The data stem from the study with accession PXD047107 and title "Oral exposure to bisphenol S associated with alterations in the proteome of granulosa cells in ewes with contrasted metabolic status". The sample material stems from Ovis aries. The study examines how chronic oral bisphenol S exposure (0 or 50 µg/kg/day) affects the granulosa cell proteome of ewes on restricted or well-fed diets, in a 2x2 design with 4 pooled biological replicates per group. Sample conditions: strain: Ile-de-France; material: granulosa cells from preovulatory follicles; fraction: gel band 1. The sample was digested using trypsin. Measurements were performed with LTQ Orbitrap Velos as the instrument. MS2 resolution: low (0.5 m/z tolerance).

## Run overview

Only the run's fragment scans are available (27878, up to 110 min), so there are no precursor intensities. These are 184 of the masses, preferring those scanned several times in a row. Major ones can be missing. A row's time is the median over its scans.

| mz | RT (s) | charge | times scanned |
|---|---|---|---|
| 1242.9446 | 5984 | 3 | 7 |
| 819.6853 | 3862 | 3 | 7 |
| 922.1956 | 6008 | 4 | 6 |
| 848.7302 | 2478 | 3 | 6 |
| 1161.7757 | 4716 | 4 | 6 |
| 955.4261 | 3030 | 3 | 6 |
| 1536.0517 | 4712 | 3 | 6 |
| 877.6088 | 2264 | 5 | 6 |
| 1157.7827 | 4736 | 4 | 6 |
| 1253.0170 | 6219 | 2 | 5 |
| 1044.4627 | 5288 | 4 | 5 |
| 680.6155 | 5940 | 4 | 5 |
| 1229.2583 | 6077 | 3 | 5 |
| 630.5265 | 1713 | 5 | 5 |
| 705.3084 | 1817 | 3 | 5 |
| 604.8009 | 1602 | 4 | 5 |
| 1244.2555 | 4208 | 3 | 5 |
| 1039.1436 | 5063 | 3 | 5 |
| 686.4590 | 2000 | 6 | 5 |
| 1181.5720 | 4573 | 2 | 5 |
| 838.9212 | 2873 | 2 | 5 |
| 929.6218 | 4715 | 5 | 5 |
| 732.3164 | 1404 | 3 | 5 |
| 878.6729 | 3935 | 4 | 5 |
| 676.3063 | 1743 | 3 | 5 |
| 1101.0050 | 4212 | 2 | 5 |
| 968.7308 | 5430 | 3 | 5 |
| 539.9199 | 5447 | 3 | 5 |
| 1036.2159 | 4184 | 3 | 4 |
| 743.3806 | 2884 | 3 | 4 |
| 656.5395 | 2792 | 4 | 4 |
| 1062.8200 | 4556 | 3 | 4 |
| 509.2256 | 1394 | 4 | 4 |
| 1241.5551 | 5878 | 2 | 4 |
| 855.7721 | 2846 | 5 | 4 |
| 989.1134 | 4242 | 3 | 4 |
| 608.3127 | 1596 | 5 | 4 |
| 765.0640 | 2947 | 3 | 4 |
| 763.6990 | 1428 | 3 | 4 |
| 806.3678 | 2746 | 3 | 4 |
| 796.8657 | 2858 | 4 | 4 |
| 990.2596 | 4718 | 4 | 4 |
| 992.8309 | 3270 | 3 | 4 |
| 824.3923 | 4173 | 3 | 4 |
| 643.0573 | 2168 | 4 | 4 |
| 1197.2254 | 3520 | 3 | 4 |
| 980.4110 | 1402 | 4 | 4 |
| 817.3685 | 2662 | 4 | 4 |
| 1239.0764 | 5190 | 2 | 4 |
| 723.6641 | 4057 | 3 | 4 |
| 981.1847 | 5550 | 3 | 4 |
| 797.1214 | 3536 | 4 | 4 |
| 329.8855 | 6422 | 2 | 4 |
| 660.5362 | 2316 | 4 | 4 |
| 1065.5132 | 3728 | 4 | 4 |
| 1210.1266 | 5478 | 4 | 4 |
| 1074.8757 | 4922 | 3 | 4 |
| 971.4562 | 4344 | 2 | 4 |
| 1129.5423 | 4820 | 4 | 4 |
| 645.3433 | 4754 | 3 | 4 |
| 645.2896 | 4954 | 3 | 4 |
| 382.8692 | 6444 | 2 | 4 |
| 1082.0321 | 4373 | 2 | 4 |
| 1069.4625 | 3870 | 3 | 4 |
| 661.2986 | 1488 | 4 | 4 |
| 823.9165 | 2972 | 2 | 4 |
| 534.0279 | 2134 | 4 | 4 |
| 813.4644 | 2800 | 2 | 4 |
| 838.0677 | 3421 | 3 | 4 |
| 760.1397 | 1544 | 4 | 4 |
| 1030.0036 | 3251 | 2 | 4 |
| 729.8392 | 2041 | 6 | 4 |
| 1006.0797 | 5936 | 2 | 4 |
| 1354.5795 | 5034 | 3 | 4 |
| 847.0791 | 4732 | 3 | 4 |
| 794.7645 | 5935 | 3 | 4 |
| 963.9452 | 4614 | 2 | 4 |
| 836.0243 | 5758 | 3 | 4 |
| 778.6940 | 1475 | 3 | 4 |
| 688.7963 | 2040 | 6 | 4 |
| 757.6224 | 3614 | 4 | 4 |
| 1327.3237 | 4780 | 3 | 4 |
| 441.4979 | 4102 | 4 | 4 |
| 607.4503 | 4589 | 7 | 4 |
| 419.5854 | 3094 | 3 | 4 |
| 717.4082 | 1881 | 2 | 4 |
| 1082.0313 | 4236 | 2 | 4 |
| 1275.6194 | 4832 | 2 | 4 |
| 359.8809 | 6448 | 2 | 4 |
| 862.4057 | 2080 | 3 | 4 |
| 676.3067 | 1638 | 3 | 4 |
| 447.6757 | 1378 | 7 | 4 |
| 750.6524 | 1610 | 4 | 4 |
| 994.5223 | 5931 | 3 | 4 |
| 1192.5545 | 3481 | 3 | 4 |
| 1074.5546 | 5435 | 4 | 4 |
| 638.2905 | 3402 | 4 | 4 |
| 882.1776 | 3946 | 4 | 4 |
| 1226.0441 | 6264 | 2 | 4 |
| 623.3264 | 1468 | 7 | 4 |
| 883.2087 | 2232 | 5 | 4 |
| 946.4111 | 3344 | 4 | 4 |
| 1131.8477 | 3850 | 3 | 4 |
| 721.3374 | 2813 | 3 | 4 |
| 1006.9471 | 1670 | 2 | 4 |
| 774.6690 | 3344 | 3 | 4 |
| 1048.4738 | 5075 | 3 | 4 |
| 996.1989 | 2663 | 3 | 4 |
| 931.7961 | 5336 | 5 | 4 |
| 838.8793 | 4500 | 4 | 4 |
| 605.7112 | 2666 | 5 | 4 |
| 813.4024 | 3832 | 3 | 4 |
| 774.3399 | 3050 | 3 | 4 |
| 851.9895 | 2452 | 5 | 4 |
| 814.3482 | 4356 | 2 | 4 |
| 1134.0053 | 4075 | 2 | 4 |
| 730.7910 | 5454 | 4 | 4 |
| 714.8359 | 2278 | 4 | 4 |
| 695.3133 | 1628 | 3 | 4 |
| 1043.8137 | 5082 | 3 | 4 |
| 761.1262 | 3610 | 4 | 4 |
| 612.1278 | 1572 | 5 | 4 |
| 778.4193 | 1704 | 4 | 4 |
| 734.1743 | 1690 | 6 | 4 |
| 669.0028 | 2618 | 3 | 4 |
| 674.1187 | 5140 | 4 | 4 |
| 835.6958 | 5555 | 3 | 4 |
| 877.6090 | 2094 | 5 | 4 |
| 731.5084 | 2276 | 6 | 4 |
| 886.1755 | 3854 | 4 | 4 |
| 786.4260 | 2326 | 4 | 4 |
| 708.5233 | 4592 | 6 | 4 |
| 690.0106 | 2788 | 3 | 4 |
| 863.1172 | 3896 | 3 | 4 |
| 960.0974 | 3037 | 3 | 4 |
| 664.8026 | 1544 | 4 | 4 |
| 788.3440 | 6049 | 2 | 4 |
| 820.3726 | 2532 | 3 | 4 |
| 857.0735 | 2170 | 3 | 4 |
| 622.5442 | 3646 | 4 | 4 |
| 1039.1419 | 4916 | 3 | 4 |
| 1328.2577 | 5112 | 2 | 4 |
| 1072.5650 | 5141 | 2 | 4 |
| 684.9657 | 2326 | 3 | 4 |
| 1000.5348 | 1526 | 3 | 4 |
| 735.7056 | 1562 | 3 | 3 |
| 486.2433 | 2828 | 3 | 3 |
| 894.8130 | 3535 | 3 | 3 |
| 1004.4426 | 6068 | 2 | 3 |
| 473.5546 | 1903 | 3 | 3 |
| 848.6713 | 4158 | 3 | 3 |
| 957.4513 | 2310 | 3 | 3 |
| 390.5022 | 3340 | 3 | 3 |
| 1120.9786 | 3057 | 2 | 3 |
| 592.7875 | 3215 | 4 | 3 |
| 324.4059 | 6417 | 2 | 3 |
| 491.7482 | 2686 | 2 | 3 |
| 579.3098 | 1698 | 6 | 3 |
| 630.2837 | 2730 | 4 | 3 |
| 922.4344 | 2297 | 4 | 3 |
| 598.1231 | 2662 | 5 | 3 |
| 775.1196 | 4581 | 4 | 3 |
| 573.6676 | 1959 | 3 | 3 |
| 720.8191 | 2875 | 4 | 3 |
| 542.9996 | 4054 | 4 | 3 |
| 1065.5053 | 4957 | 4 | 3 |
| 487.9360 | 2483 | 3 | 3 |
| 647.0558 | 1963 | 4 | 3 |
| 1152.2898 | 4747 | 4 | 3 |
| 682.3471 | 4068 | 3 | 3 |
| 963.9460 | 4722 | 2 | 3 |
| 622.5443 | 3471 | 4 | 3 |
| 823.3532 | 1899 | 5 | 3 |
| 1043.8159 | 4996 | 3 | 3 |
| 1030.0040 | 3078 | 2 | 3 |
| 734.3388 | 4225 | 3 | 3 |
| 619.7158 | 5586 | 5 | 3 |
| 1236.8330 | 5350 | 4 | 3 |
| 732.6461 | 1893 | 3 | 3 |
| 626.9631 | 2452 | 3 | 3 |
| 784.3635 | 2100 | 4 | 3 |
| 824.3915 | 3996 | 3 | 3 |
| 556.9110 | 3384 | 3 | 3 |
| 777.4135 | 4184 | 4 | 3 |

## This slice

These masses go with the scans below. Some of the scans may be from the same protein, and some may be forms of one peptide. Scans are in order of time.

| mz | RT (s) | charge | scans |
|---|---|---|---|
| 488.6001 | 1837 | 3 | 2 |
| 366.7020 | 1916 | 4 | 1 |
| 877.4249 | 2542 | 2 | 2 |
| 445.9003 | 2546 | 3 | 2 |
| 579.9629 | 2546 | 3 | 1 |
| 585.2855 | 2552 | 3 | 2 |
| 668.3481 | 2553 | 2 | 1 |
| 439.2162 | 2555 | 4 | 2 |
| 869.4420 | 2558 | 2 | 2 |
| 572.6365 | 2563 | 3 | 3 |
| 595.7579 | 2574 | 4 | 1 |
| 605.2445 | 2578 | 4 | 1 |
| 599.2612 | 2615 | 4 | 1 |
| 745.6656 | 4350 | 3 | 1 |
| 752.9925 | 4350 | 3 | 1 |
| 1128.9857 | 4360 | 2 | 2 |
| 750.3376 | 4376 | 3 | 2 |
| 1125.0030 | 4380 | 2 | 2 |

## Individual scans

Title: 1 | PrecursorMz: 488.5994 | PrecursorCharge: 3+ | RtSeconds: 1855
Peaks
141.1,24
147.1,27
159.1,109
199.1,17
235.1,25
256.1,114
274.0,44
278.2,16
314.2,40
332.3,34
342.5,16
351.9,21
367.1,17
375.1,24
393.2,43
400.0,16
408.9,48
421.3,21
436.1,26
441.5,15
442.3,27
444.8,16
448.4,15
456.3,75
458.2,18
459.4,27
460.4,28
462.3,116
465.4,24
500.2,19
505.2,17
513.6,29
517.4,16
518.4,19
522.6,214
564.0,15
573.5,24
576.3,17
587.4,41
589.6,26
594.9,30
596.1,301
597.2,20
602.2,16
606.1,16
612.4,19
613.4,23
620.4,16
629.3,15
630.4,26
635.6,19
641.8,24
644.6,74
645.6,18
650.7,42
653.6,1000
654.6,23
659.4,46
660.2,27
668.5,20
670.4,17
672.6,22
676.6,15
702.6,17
Peptide: GTDFNLNELKGKK
Probability: 99%
From: Signal recognition particle receptor subunit beta (JEQ12_001804, A0A836AQP3)
Interpreted peaks:
147.1,y1
159.1,b2
256.1,b3-H2O
274.0,b3
332.3,y3
351.9,y6²⁺
408.9,y7²⁺
442.3,y4-H2O
460.4,y4
465.4,y8²⁺
522.6,y9²⁺
573.5,y5
596.1,y10²⁺
653.6,y11²⁺
659.4,b12²⁺

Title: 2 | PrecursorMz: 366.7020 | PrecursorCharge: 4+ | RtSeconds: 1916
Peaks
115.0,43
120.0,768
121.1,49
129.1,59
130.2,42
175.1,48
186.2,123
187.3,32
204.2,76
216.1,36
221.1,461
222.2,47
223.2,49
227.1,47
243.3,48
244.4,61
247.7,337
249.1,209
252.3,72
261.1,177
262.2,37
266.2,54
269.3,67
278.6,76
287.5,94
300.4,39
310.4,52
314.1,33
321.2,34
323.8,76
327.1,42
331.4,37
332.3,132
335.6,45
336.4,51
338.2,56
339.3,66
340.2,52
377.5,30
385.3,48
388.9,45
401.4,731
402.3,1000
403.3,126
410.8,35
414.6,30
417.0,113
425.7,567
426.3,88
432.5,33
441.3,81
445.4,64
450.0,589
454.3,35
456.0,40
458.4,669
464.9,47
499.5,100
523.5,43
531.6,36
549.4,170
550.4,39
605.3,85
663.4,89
Peptide: KGTDFNLNELKGK
Probability: 99%
From: Signal recognition particle receptor subunit beta (JEQ12_001804, A0A836AQP3)
Interpreted peaks:
120.0,immonium F
186.2,b2
204.2,y2
269.3,b3-H2O
332.3,y3
385.3,b4-NH3
401.4,y7²⁺
402.3,b4
403.3,b4 isotope
445.4,y4
458.4,y8²⁺
549.4,b5
550.4,b5 isotope
663.4,b6

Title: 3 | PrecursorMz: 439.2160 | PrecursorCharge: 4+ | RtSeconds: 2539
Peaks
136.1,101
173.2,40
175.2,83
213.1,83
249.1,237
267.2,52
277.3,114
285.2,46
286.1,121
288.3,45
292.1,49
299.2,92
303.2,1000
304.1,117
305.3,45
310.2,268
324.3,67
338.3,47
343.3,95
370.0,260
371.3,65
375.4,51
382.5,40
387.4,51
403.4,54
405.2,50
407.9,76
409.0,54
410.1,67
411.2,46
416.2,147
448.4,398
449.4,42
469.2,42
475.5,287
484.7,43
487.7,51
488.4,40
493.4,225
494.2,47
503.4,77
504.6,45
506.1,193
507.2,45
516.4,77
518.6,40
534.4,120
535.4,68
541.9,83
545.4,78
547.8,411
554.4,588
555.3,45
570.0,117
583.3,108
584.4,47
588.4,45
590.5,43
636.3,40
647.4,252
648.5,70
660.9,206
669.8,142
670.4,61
Peptide: LYKELPDPQESIQR with a calcium ion in place of two protons (+37.947 Da) (unlocalised)
Probability: 90%
From: Signal recognition particle receptor subunit beta (JEQ12_001804, A0A836AQP3)
Interpreted peaks:
136.1,immonium Y
175.2,y1
249.1,a2
277.3,b2
286.1,y2-NH3
303.2,y2
405.2,b3
416.2,y3
448.4,y7²⁺
503.4,y4
506.1,y8²⁺
534.4,b4
547.8,y13³⁺
554.4,y9²⁺
647.4,b5
648.5,b5 isotope
660.9,b11-H2O²⁺
669.8,b11²⁺
670.4,y5

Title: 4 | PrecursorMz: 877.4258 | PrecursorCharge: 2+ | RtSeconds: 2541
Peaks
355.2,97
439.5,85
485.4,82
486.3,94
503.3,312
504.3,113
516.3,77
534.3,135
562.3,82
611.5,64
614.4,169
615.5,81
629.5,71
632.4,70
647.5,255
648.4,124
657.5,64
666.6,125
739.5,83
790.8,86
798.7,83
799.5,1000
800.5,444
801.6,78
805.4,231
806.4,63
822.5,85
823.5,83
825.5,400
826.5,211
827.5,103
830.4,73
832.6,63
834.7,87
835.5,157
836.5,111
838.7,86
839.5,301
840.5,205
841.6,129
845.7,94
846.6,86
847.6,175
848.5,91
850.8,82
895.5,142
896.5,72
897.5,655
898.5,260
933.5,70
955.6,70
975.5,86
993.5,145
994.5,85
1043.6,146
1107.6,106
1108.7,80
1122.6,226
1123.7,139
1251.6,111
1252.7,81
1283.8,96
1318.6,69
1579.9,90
Same neutral mass as scan 3, in a different charge state and at about the same time. A modification may sit on another residue here, which would move the fragments between the two sites. The peaks in common include scan 3's b4, b5 and y4.
Peptide: LYKELPDPQESIQR with a calcium ion in place of two protons (+37.947 Da); the site is not settled
Probability: 90%
From: Signal recognition particle receptor subunit beta (JEQ12_001804, A0A836AQP3)
Interpreted peaks:
485.4,y4-H2O
486.3,y4-NH3
503.3,y4
504.3,y4 isotope
516.3,b4-H2O
534.3,b4
614.4,y5-H2O
615.5,y5-H2O isotope
629.5,b5-H2O
632.4,y5
647.5,b5
648.4,b5 isotope
739.5,y12²⁺
839.5,y7-H2O
897.5,b7
898.5,b7 isotope
993.5,y8-NH3
994.5,b8
1107.6,y9
1108.7,y9 isotope
1122.6,b9
1123.7,b9 isotope
1251.6,b10
1252.7,b10 isotope
1579.9,b13

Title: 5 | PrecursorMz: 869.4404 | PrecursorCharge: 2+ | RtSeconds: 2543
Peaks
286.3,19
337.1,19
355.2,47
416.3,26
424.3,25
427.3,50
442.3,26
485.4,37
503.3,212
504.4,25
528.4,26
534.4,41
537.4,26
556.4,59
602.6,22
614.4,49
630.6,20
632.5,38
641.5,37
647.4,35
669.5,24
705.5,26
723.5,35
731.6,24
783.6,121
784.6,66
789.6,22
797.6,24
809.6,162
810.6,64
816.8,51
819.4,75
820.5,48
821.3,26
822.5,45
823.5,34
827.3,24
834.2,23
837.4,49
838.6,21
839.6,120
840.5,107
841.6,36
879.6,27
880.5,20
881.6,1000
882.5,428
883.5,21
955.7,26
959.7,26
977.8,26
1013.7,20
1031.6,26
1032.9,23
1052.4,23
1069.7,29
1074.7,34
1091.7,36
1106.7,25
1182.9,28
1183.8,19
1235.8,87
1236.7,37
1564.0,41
Compared with scan 4, the neutral mass is about 15.97 Da lighter. Shared peaks include that scan's y4 and y5. Shifted by that mass, divided by the ion's charge: that scan's b7 to 881.6, b9 to 1106.7, b10 to 1235.8, b13 to 1564.0, y12²⁺ to 731.6.
Peptide: LYKELPDPQESIQR, carrying a sodium ion in place of a proton (+21.982 Da) at an undetermined site
Probability: 90%
From: Signal recognition particle receptor subunit beta (JEQ12_001804, A0A836AQP3)
Interpreted peaks:
286.3,y2-NH3
416.3,y3
485.4,y4-H2O
503.3,y4
504.4,y4 isotope
528.4,a4
556.4,b4
614.4,y5-H2O
632.5,y5
641.5,a5
669.5,b5
731.6,y12²⁺
839.6,y7-H2O
881.6,b7
882.5,b7 isotope
955.7,y8-NH3
1069.7,y9
1106.7,b9
1182.9,y10
1183.8,y10 isotope
1235.8,b10
1236.7,b10 isotope
1564.0,b13

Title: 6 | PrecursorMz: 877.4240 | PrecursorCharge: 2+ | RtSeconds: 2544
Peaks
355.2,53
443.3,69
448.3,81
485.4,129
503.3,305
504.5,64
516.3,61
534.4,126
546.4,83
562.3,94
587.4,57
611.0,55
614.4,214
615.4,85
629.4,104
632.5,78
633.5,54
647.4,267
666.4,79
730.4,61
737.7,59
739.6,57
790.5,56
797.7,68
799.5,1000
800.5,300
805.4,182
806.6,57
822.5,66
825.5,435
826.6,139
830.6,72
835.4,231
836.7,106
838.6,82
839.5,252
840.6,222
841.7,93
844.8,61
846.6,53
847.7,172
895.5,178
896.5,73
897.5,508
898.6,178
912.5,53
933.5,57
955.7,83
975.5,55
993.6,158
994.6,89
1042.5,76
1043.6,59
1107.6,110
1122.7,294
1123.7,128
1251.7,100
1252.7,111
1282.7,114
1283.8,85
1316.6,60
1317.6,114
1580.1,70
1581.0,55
The same neutral mass as scan 3, in a different charge state and at about the same time. A modification may sit on another residue here, which would move the fragments between the two sites. Recurring here: scan 3's b4, b5 and y4.
Peptide: LYKELPDPQESIQR and a calcium ion in place of two protons (+37.947 Da), position not fixed by the fragments
Probability: 90%
From: Signal recognition particle receptor subunit beta (JEQ12_001804, A0A836AQP3)
Interpreted peaks:
485.4,y4-H2O
503.3,y4
504.5,y4 isotope
516.3,b4-H2O
534.4,b4
611.0,y10²⁺
614.4,y5-H2O
629.4,b5-H2O
632.5,y5
647.4,b5
666.4,y11-H2O²⁺
739.6,y12²⁺
790.5,b13²⁺
839.5,y7-H2O
897.5,b7
898.6,b7 isotope
993.6,y8-NH3
994.6,b8
1107.6,y9
1122.7,b9
1123.7,b9 isotope
1251.7,b10

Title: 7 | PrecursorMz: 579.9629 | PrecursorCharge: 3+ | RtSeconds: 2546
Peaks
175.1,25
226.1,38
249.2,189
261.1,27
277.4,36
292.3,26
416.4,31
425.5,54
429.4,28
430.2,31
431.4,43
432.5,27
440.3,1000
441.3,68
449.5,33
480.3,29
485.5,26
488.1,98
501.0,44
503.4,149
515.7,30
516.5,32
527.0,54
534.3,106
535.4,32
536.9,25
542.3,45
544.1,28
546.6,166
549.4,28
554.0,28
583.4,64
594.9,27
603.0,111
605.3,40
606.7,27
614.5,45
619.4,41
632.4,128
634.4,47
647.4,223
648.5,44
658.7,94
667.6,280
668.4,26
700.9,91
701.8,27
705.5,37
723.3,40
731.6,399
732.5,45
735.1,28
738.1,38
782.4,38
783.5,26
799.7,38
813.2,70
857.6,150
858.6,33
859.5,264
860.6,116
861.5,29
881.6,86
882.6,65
Peptide: no reliable match

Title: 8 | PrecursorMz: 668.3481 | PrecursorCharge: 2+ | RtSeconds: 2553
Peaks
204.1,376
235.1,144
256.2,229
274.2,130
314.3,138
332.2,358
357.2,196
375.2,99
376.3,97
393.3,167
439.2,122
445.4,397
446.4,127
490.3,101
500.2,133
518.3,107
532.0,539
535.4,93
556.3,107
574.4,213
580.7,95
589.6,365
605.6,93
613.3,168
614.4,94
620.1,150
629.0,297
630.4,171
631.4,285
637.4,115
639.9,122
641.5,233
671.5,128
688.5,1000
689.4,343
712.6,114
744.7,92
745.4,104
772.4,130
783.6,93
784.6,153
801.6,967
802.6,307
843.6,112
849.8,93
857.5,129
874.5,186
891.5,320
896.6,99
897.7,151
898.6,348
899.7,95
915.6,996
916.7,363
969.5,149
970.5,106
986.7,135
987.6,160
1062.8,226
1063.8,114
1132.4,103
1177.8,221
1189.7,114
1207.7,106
Relative to scan 1, this peptide measures about 128.09 Da lighter. Shared peaks include that scan's b3. Moved by the same mass, divided by the ion's charge: scan 1's y3 to 204.1 (y2 here), y4 to 332.2 (y3 here), y5 to 445.4 (y4 here), y10²⁺ to 532.0 (y9²⁺ here), y11²⁺ to 589.6 (y10²⁺ here).
Peptide: GTDFNLNELKGK
Probability: 99%
From: Signal recognition particle receptor subunit beta (JEQ12_001804, A0A836AQP3)
Interpreted peaks:
204.1,y2
256.2,b3-H2O
274.2,b3
314.3,y3-H2O
332.2,y3
393.3,a4
445.4,y4
446.4,y4 isotope
518.3,b5-NH3
532.0,y9²⁺
535.4,b5
574.4,y5
589.6,y10²⁺
630.4,b6-H2O
639.9,y11²⁺
688.5,y6
689.4,y6 isotope
745.4,b7-NH3
784.6,y7-NH3
801.6,y7
802.6,y7 isotope
874.5,b8-NH3
891.5,b8
898.6,y8-NH3
899.7,y8-NH3 isotope
915.6,y8
916.7,y8 isotope
1062.8,y9
1063.8,y9 isotope
1177.8,y10
1189.7,b11

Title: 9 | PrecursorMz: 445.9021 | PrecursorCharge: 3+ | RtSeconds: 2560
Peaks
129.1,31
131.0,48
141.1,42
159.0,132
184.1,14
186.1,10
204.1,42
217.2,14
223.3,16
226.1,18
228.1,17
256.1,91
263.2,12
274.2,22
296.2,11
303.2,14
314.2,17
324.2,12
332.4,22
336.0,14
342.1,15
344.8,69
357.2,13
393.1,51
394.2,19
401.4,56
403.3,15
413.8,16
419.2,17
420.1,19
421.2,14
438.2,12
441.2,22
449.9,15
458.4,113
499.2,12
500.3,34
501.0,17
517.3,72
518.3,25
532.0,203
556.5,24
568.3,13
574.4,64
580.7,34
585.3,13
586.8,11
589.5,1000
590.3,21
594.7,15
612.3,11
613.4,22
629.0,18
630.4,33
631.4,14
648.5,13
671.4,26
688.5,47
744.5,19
The same neutral mass as scan 8, at another charge and at about the same time. Recurring here: scan 8's b3, y2, y3, y5, y6, y9²⁺ and y10²⁺.
Peptide: GTDFNLNELKGK
Probability: 99%
From: Signal recognition particle receptor subunit beta (JEQ12_001804, A0A836AQP3)
Interpreted peaks:
129.1,y1-H2O
131.0,a2
141.1,b2-H2O
159.0,b2
204.1,y2
256.1,b3-H2O
274.2,b3
332.4,y3
344.8,y6²⁺
401.4,y7²⁺
458.4,y8²⁺
517.3,b5-H2O
518.3,b5-H2O isotope
532.0,y9²⁺
556.5,y5-H2O
574.4,y5
589.5,y10²⁺
630.4,b6-H2O
631.4,b6-H2O isotope
671.4,y6-NH3
688.5,y6

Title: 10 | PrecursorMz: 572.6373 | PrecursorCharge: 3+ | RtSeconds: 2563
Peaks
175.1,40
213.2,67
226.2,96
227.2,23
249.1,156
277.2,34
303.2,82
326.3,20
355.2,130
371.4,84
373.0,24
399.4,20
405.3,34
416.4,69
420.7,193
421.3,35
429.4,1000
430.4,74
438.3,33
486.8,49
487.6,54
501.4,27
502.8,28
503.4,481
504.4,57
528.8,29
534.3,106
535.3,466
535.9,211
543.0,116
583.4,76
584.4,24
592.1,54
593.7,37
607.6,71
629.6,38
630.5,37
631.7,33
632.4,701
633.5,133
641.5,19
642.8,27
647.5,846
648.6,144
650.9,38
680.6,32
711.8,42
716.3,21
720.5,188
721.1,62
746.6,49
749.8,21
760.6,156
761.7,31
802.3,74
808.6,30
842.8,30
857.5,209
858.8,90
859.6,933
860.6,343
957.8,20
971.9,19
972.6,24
Compared with scan 5, this peptide measures about 21.98 Da lighter. Shared peaks include scan 5's y3, y4 and y5. Shifted by that mass, divided by the ion's charge: that scan's b5 to 647.5, b7 to 859.6, y12²⁺ to 720.5.
Peptide: LYKELPDPQESIQR
Probability: 99%
From: Signal recognition particle receptor subunit beta (JEQ12_001804, A0A836AQP3)
Interpreted peaks:
277.2,b2
303.2,y2
405.3,b3
416.4,y3
429.4,y7²⁺
486.8,y8²⁺
503.4,y4
504.4,y4 isotope
535.3,y9²⁺ or y13³⁺
543.0,b9²⁺
592.1,y10²⁺
607.6,b10²⁺
632.4,y5
633.5,y5 isotope
647.5,b5
648.6,b5 isotope
650.9,b11²⁺
720.5,y12²⁺
760.6,y6
761.7,y6 isotope
802.3,y13²⁺
857.5,y7
859.6,b7
860.6,b7 isotope
972.6,y8

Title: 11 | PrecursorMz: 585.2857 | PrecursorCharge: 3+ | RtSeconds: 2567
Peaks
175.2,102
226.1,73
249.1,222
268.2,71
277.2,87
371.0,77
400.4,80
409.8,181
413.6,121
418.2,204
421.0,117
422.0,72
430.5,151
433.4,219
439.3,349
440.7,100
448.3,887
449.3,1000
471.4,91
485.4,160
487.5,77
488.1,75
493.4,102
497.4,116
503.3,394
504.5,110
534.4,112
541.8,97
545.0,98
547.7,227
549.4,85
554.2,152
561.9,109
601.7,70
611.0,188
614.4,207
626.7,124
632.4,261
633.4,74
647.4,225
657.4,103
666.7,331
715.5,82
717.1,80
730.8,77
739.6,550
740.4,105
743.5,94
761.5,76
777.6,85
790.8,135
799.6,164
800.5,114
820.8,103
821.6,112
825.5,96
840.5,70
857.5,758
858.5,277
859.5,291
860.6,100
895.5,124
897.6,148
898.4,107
Same neutral mass as scan 3, in a different charge state and at about the same time. A modification may sit on another residue here, which would move the fragments between the two sites. The peaks in common include scan 3's b2, b4, b5, y1 and y4.
Peptide: LYKELPDPQESIQR and a calcium ion in place of two protons (+37.947 Da), position not fixed by the fragments
Probability: 90%
From: Signal recognition particle receptor subunit beta (JEQ12_001804, A0A836AQP3)
Interpreted peaks:
175.2,y1
277.2,b2
449.3,b7²⁺
503.3,y4
504.5,y4 isotope
534.4,b4
561.9,b9²⁺
601.7,y10-H2O²⁺
611.0,y10²⁺
632.4,y5
633.4,y5 isotope
647.4,b5
739.6,y12²⁺
840.5,y7-NH3
857.5,y7
858.5,y7 isotope

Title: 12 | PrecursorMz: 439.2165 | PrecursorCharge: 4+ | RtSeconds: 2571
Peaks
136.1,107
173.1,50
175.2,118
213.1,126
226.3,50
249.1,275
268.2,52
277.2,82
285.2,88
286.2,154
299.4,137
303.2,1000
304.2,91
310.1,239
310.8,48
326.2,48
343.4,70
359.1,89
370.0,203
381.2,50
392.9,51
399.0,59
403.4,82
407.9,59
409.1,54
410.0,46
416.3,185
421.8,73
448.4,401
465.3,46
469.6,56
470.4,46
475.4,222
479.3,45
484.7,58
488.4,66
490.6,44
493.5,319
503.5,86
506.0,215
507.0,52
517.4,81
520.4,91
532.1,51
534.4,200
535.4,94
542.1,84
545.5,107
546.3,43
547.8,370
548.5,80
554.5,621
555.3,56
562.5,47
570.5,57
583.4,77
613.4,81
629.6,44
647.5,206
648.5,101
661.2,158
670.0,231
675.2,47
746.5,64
Same neutral mass as scan 4, in a different charge state. A modification may sit on another residue here, which would move the fragments between the two sites. Recurring here: that scan's b4, b5 and y4.
Peptide: LYKELPDPQESIQR with a calcium ion in place of two protons (+37.947 Da) (unlocalised)
Probability: 90%
From: Signal recognition particle receptor subunit beta (JEQ12_001804, A0A836AQP3)
Interpreted peaks:
136.1,immonium Y
175.2,y1
249.1,a2
277.2,b2
285.2,y2-H2O
286.2,y2-NH3
303.2,y2
416.3,y3
448.4,y7²⁺
493.5,y12³⁺
503.5,y4
506.0,y8²⁺
517.4,b4-NH3
534.4,b4
535.4,b4 isotope
547.8,y13³⁺
554.5,y9²⁺
647.5,b5
648.5,b5 isotope
670.0,b11²⁺

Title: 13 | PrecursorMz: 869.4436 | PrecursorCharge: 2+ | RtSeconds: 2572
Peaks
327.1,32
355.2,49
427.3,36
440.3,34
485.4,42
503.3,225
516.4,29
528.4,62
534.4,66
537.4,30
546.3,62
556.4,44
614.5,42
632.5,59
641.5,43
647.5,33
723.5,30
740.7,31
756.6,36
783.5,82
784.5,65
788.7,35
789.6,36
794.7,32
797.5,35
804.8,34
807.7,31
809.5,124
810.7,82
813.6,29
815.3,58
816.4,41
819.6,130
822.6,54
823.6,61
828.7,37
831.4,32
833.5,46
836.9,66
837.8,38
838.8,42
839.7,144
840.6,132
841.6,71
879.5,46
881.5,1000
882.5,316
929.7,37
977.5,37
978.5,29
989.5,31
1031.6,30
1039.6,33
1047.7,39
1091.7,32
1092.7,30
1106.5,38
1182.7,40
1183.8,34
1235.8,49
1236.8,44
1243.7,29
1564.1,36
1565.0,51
Same precursor as scan 5 and at about the same time. A modification may sit on another residue here, which would move the fragments between the two sites. The peaks in common include scan 5's b7, b9, b10, y4 and y5.
Peptide: LYKELPDPQESIQR and a sodium ion in place of a proton (+21.982 Da), position not fixed by the fragments
Probability: 90%
From: Signal recognition particle receptor subunit beta (JEQ12_001804, A0A836AQP3)
Interpreted peaks:
485.4,y4-H2O
503.3,y4
516.4,b4-H2O
534.4,b4
546.3,y9²⁺
614.5,y5-H2O
632.5,y5
647.5,b5
839.7,y7-H2O
881.5,b7
882.5,b7 isotope
977.5,y8-NH3
1091.7,y9
1106.5,b9
1235.8,b10
1236.8,b10 isotope

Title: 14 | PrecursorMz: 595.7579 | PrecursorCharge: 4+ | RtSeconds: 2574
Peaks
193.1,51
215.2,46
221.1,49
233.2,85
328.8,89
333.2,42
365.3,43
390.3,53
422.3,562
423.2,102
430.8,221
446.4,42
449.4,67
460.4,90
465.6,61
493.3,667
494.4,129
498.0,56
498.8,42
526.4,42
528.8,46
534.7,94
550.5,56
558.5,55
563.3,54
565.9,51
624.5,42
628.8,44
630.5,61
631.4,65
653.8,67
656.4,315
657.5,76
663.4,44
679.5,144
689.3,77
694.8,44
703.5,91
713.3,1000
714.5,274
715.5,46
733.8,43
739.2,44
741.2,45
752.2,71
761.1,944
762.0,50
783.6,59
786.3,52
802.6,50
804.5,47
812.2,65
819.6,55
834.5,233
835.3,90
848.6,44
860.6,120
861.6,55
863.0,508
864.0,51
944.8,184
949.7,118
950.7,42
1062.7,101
Peptide: GTDKC(cam)AC(cam)SNHEPYFGYAGAFK
Probability: 99%
From: Signal recognition particle receptor subunit beta (JEQ12_001804, A0A836AQP3)
Interpreted peaks:
328.8,y6²⁺
365.3,y3
422.3,y4
423.2,y4 isotope
430.8,y8²⁺
493.3,y5
494.4,y5 isotope
656.4,y6
657.5,y6 isotope
679.5,b12²⁺
713.3,y7
714.5,y7 isotope
761.1,b13²⁺
834.5,b14²⁺
860.6,y8
861.6,y8 isotope
863.0,b15²⁺
944.8,b16²⁺

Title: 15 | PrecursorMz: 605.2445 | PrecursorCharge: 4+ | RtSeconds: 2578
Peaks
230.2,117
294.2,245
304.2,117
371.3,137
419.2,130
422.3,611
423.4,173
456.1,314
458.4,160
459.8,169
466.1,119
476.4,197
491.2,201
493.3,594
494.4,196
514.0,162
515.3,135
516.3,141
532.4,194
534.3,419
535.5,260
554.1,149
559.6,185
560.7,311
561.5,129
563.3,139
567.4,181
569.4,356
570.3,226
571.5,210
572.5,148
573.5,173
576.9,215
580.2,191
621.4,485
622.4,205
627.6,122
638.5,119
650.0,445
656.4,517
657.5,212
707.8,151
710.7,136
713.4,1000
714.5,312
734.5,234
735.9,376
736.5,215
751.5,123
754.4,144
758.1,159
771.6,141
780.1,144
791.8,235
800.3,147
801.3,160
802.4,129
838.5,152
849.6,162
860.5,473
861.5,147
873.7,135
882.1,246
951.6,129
Against scan 14, the neutral mass is about 37.95 Da heavier. The peaks in common include scan 14's y4, y5, y6, y7 and y8. Shifted by that mass, divided by the ion's charge: that scan's b13²⁺ to 780.1, b15²⁺ to 882.1.
Peptide: GTDKC(cam)AC(cam)SNHEPYFGYAGAFK with a calcium ion in place of two protons (+37.947 Da) (unlocalised)
Probability: 90%
From: Signal recognition particle receptor subunit beta (JEQ12_001804, A0A836AQP3)
Interpreted peaks:
294.2,y2
422.3,y4
423.4,y4 isotope
459.8,b8²⁺
493.3,y5
494.4,y5 isotope
560.7,y10²⁺
569.4,b14³⁺
650.0,b11²⁺
656.4,y6
657.5,y6 isotope
713.4,y7
714.5,y7 isotope
780.1,b13²⁺
860.5,y8
861.5,y8 isotope
882.1,b15²⁺

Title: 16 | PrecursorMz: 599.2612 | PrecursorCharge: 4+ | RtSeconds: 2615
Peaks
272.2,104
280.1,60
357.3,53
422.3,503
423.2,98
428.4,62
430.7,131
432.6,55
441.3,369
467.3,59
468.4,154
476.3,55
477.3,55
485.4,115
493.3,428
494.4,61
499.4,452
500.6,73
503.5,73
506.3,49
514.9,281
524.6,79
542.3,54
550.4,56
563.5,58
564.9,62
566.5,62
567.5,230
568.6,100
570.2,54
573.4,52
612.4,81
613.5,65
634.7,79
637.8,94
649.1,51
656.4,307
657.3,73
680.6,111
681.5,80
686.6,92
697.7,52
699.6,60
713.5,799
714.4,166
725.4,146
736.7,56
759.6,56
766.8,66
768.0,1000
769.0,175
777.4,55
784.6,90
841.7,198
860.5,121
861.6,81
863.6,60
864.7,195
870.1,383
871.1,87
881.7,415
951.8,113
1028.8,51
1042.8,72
Peptide: GTDKC(cam)AC(cam)SNHE(me)PYFGYAGAFK
Probability: 40%
Alternatives: GTD(me)KC(cam)AC(cam)SNHEPYFGYAGAFK, probability 25%; GTDK(me)C(cam)AC(cam)SNHEPYFGYAGAFK, probability 20%
The fragments leave the site open.
From: Signal recognition particle receptor subunit beta (JEQ12_001804, A0A836AQP3)
Interpreted peaks (first sequence):
357.3,y7²⁺
422.3,y4
423.2,y4 isotope
430.7,y8²⁺
476.3,y5-NH3
493.3,y5
494.4,y5 isotope
637.8,b11²⁺
656.4,y6
657.3,y6 isotope
686.6,b12²⁺
713.5,y7
714.4,y7 isotope
768.0,b13²⁺
841.7,b14²⁺
860.5,y8
861.6,y8 isotope
870.1,b15²⁺
881.7,y15²⁺
951.8,b16²⁺

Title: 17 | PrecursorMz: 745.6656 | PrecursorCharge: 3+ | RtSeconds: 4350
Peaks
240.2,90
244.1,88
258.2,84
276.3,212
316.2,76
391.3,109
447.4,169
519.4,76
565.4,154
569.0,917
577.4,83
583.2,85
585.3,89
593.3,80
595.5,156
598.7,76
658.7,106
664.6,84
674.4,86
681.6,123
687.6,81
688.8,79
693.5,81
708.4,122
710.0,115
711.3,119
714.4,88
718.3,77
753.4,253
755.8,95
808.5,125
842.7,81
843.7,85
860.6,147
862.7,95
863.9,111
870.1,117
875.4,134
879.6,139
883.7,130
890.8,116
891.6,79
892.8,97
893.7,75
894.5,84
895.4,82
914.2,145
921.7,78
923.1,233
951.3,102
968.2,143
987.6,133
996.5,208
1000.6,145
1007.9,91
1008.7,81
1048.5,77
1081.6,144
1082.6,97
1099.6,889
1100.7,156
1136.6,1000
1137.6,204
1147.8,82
Peptide: AAASFFSASC(cam)VPC(cam)ADQSSFPK
Probability: 99%
From: Signal recognition particle receptor subunit beta (JEQ12_001804, A0A836AQP3)
Interpreted peaks:
391.3,y3
565.4,y5
569.0,y10²⁺
577.4,b6-H2O
595.5,b6
598.7,b12²⁺
693.5,y6
714.4,b14²⁺
753.4,b8
808.5,y7
879.6,y8
894.5,y16²⁺
923.1,b18²⁺
968.2,y17²⁺
987.6,b19-H2O²⁺
996.5,b19²⁺
1000.6,b10
1081.6,b11-H2O
1099.6,b11
1100.7,b11 isotope
1136.6,y10
1137.6,y10 isotope

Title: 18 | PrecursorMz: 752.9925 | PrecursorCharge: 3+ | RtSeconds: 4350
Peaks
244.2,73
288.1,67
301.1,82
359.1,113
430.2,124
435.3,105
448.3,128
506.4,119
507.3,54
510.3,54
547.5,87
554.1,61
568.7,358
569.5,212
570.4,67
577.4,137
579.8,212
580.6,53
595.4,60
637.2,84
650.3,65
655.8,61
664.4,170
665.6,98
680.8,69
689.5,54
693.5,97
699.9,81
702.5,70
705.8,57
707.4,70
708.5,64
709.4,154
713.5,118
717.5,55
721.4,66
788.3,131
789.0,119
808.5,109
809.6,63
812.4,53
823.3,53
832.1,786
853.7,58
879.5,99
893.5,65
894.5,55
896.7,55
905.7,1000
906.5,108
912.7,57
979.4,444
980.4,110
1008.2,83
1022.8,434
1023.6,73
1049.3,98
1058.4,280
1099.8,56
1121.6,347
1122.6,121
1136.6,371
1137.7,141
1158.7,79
Peptide: no confident match

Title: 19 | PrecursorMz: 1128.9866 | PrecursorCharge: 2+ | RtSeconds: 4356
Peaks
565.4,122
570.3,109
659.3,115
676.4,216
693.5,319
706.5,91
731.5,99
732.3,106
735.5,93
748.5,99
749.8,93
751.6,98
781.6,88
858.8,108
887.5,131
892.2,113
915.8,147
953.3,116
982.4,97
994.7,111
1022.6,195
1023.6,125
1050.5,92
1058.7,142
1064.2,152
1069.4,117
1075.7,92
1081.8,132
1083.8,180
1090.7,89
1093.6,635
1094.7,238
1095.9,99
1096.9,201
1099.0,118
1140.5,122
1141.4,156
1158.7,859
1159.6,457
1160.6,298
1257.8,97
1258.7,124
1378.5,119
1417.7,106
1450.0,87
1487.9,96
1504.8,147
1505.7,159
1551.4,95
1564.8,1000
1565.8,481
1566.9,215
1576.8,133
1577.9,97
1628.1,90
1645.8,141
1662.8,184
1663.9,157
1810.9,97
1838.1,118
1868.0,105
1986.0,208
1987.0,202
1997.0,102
Peptide: unknown

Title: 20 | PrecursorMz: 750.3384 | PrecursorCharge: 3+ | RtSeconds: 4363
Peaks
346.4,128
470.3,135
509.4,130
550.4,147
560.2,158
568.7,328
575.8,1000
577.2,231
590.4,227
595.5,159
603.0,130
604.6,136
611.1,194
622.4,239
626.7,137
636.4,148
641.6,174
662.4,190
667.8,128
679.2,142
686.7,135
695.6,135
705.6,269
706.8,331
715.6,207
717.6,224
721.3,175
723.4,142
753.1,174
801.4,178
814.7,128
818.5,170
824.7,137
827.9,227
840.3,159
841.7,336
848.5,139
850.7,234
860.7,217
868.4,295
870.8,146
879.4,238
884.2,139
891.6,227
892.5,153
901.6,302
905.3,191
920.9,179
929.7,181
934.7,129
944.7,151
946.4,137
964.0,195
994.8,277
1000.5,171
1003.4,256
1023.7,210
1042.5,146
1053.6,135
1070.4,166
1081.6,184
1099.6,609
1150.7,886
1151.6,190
Peptide: AAASFFSASC(cam)VPC(pam)ADQSSFPK
Probability: 30%
From: Signal recognition particle receptor subunit beta (JEQ12_001804, A0A836AQP3), if the peptide is right
Interpreted peaks:
550.4,b11²⁺
575.8,y10²⁺
595.5,b6
705.6,y12²⁺
827.9,y15²⁺
840.3,b9
879.4,y8
901.6,y16²⁺
1000.5,b10
1053.6,y9
1099.6,b11
1150.7,y10
1151.6,y10 isotope

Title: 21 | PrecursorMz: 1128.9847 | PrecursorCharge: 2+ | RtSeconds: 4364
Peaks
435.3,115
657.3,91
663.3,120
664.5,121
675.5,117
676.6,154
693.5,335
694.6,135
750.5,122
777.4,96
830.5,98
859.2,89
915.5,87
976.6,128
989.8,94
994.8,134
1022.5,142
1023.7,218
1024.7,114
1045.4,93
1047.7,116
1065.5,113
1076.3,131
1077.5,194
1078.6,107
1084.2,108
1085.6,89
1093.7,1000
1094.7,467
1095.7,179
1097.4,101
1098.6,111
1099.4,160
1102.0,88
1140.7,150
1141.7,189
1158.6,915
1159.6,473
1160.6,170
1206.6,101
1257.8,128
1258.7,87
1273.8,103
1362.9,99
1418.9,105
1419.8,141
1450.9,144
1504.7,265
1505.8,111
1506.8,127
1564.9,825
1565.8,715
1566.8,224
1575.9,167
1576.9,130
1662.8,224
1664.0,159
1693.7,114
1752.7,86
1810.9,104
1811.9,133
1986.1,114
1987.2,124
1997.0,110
Peptide: AAASFFSASC(cam)VPC(cam)ADQSSFPK + a sodium ion in place of a proton (+21.982 Da) (site open)
Probability: 40%
From: Signal recognition particle receptor subunit beta (JEQ12_001804, A0A836AQP3), if the peptide is right
Interpreted peaks:
664.5,b7-H2O
675.5,y6-H2O
693.5,y6
694.6,y6 isotope
830.5,y7
1022.5,y18²⁺
1093.7,y20²⁺
1158.6,y10
1159.6,y10 isotope
1257.8,y11
1258.7,y11 isotope
1504.7,y13
1505.8,y13 isotope
1564.9,b15
1565.8,b15 isotope
1575.9,y14
1576.9,y14 isotope
1662.8,y15
1664.0,y15 isotope
1997.0,b19-NH3

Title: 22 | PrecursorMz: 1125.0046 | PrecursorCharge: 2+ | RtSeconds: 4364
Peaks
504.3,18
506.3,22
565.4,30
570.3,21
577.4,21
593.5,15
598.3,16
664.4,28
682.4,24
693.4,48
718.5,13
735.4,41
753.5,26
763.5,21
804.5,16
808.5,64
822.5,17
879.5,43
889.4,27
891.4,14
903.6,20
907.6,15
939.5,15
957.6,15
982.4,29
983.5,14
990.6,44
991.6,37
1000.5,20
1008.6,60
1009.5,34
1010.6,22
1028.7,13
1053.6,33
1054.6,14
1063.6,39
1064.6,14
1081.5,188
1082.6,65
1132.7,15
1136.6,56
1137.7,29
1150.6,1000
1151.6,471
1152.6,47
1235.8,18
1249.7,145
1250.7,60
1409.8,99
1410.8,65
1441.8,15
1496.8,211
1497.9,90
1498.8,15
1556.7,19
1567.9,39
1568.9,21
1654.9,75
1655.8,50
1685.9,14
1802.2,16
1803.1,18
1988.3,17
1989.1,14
Compared with scan 17, this peptide measures about 14.02 Da heavier. Shared peaks include scan 17's b8, b10, y5, y6, y7 and y8. Shifted by that mass: that scan's y10 to 1150.6.
Peptide: AAASFFSASC(cam)VPC(pam)ADQSSFPK
Probability: 75%
From: Signal recognition particle receptor subunit beta (JEQ12_001804, A0A836AQP3), if the peptide is right
Interpreted peaks:
565.4,y5
577.4,b6-H2O
664.4,b7-H2O
682.4,b7
693.4,y6
735.4,b8-H2O
753.5,b8
808.5,y7
822.5,b9-H2O
879.5,y8
982.4,b10-H2O
1000.5,b10
1053.6,y9
1054.6,y9 isotope
1081.5,b11-H2O
1082.6,b11-H2O isotope
1150.6,y10
1151.6,y10 isotope
1249.7,y11
1250.7,y11 isotope
1409.8,y12
1410.8,y12 isotope
1441.8,b14
1496.8,y13
1497.9,y13 isotope
1567.9,y14
1568.9,y14 isotope
1654.9,y15
1655.8,y15 isotope

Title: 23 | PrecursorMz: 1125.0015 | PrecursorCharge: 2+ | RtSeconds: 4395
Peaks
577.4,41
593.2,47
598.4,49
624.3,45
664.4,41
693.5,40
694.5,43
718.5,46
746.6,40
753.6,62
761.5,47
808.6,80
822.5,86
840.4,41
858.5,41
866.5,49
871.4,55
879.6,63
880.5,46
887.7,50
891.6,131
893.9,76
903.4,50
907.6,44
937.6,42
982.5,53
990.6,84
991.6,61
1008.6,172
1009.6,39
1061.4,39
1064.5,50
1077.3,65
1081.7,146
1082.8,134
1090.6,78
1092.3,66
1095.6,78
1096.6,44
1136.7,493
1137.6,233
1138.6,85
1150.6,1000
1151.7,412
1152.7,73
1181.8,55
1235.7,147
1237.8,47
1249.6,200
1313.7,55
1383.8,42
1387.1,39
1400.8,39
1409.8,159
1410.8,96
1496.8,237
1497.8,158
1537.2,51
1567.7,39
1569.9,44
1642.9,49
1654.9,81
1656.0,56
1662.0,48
Peptide: no reliable match

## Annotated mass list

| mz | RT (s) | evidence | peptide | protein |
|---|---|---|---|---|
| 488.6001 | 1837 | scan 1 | GTDFNLNELKGKK | Signal recognition particle receptor subunit beta (A0A836AQP3) |
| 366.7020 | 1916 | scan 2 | KGTDFNLNELKGK | Signal recognition particle receptor subunit beta (A0A836AQP3) |
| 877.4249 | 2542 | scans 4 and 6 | LYKELPDPQESIQR plus a calcium ion in place of two protons (+37.947 Da), site not determined | Signal recognition particle receptor subunit beta (A0A836AQP3) |
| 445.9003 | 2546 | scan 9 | GTDFNLNELKGK | Signal recognition particle receptor subunit beta (A0A836AQP3) |
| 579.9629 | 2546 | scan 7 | unassigned | - |
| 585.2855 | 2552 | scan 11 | LYKELPDPQESIQR plus a calcium ion in place of two protons (+37.947 Da), site not determined | Signal recognition particle receptor subunit beta (A0A836AQP3) |
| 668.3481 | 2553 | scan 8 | GTDFNLNELKGK | Signal recognition particle receptor subunit beta (A0A836AQP3) |
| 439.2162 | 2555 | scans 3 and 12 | LYKELPDPQESIQR, carrying a calcium ion in place of two protons (+37.947 Da) at an undetermined site | Signal recognition particle receptor subunit beta (A0A836AQP3) |
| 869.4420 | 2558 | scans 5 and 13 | LYKELPDPQESIQR with a sodium ion in place of a proton (+21.982 Da); the site is not settled | Signal recognition particle receptor subunit beta (A0A836AQP3) |
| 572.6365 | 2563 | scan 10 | LYKELPDPQESIQR | Signal recognition particle receptor subunit beta (A0A836AQP3) |
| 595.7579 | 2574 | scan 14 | GTDKC(cam)AC(cam)SNHEPYFGYAGAFK | Signal recognition particle receptor subunit beta (A0A836AQP3) |
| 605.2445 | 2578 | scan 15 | GTDKC(cam)AC(cam)SNHEPYFGYAGAFK and a calcium ion in place of two protons (+37.947 Da), position not fixed by the fragments | Signal recognition particle receptor subunit beta (A0A836AQP3) |
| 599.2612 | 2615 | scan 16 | GTDKC(cam)AC(cam)SNHE(me)PYFGYAGAFK (site uncertain) | Signal recognition particle receptor subunit beta (A0A836AQP3) |
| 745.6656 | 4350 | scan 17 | AAASFFSASC(cam)VPC(cam)ADQSSFPK | Signal recognition particle receptor subunit beta (A0A836AQP3) |
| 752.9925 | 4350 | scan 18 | unassigned | - |
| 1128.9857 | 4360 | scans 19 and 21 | AAASFFSASC(cam)VPC(cam)ADQSSFPK + a sodium ion in place of a proton (+21.982 Da) (site open) (only a guess) | Signal recognition particle receptor subunit beta (A0A836AQP3), if the peptide is right |
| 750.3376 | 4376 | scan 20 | AAASFFSASC(cam)VPC(pam)ADQSSFPK (only a guess) | Signal recognition particle receptor subunit beta (A0A836AQP3), if the peptide is right |
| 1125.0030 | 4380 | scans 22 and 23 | AAASFFSASC(cam)VPC(pam)ADQSSFPK (uncertain) | Signal recognition particle receptor subunit beta (A0A836AQP3), if the peptide is right |

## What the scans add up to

- Scans 1, 2, 3, 4, 5, 6, 8, 9, 10, 11, 12, 13, 14, 15, 16 and 17: 6 peptides of Signal recognition particle receptor subunit beta (JEQ12_001804, A0A836AQP3). These scans cover residues 799-812, 831-865 and 874-894 of its 1662 residues. Scans 20, 21 and 22 may belong here too.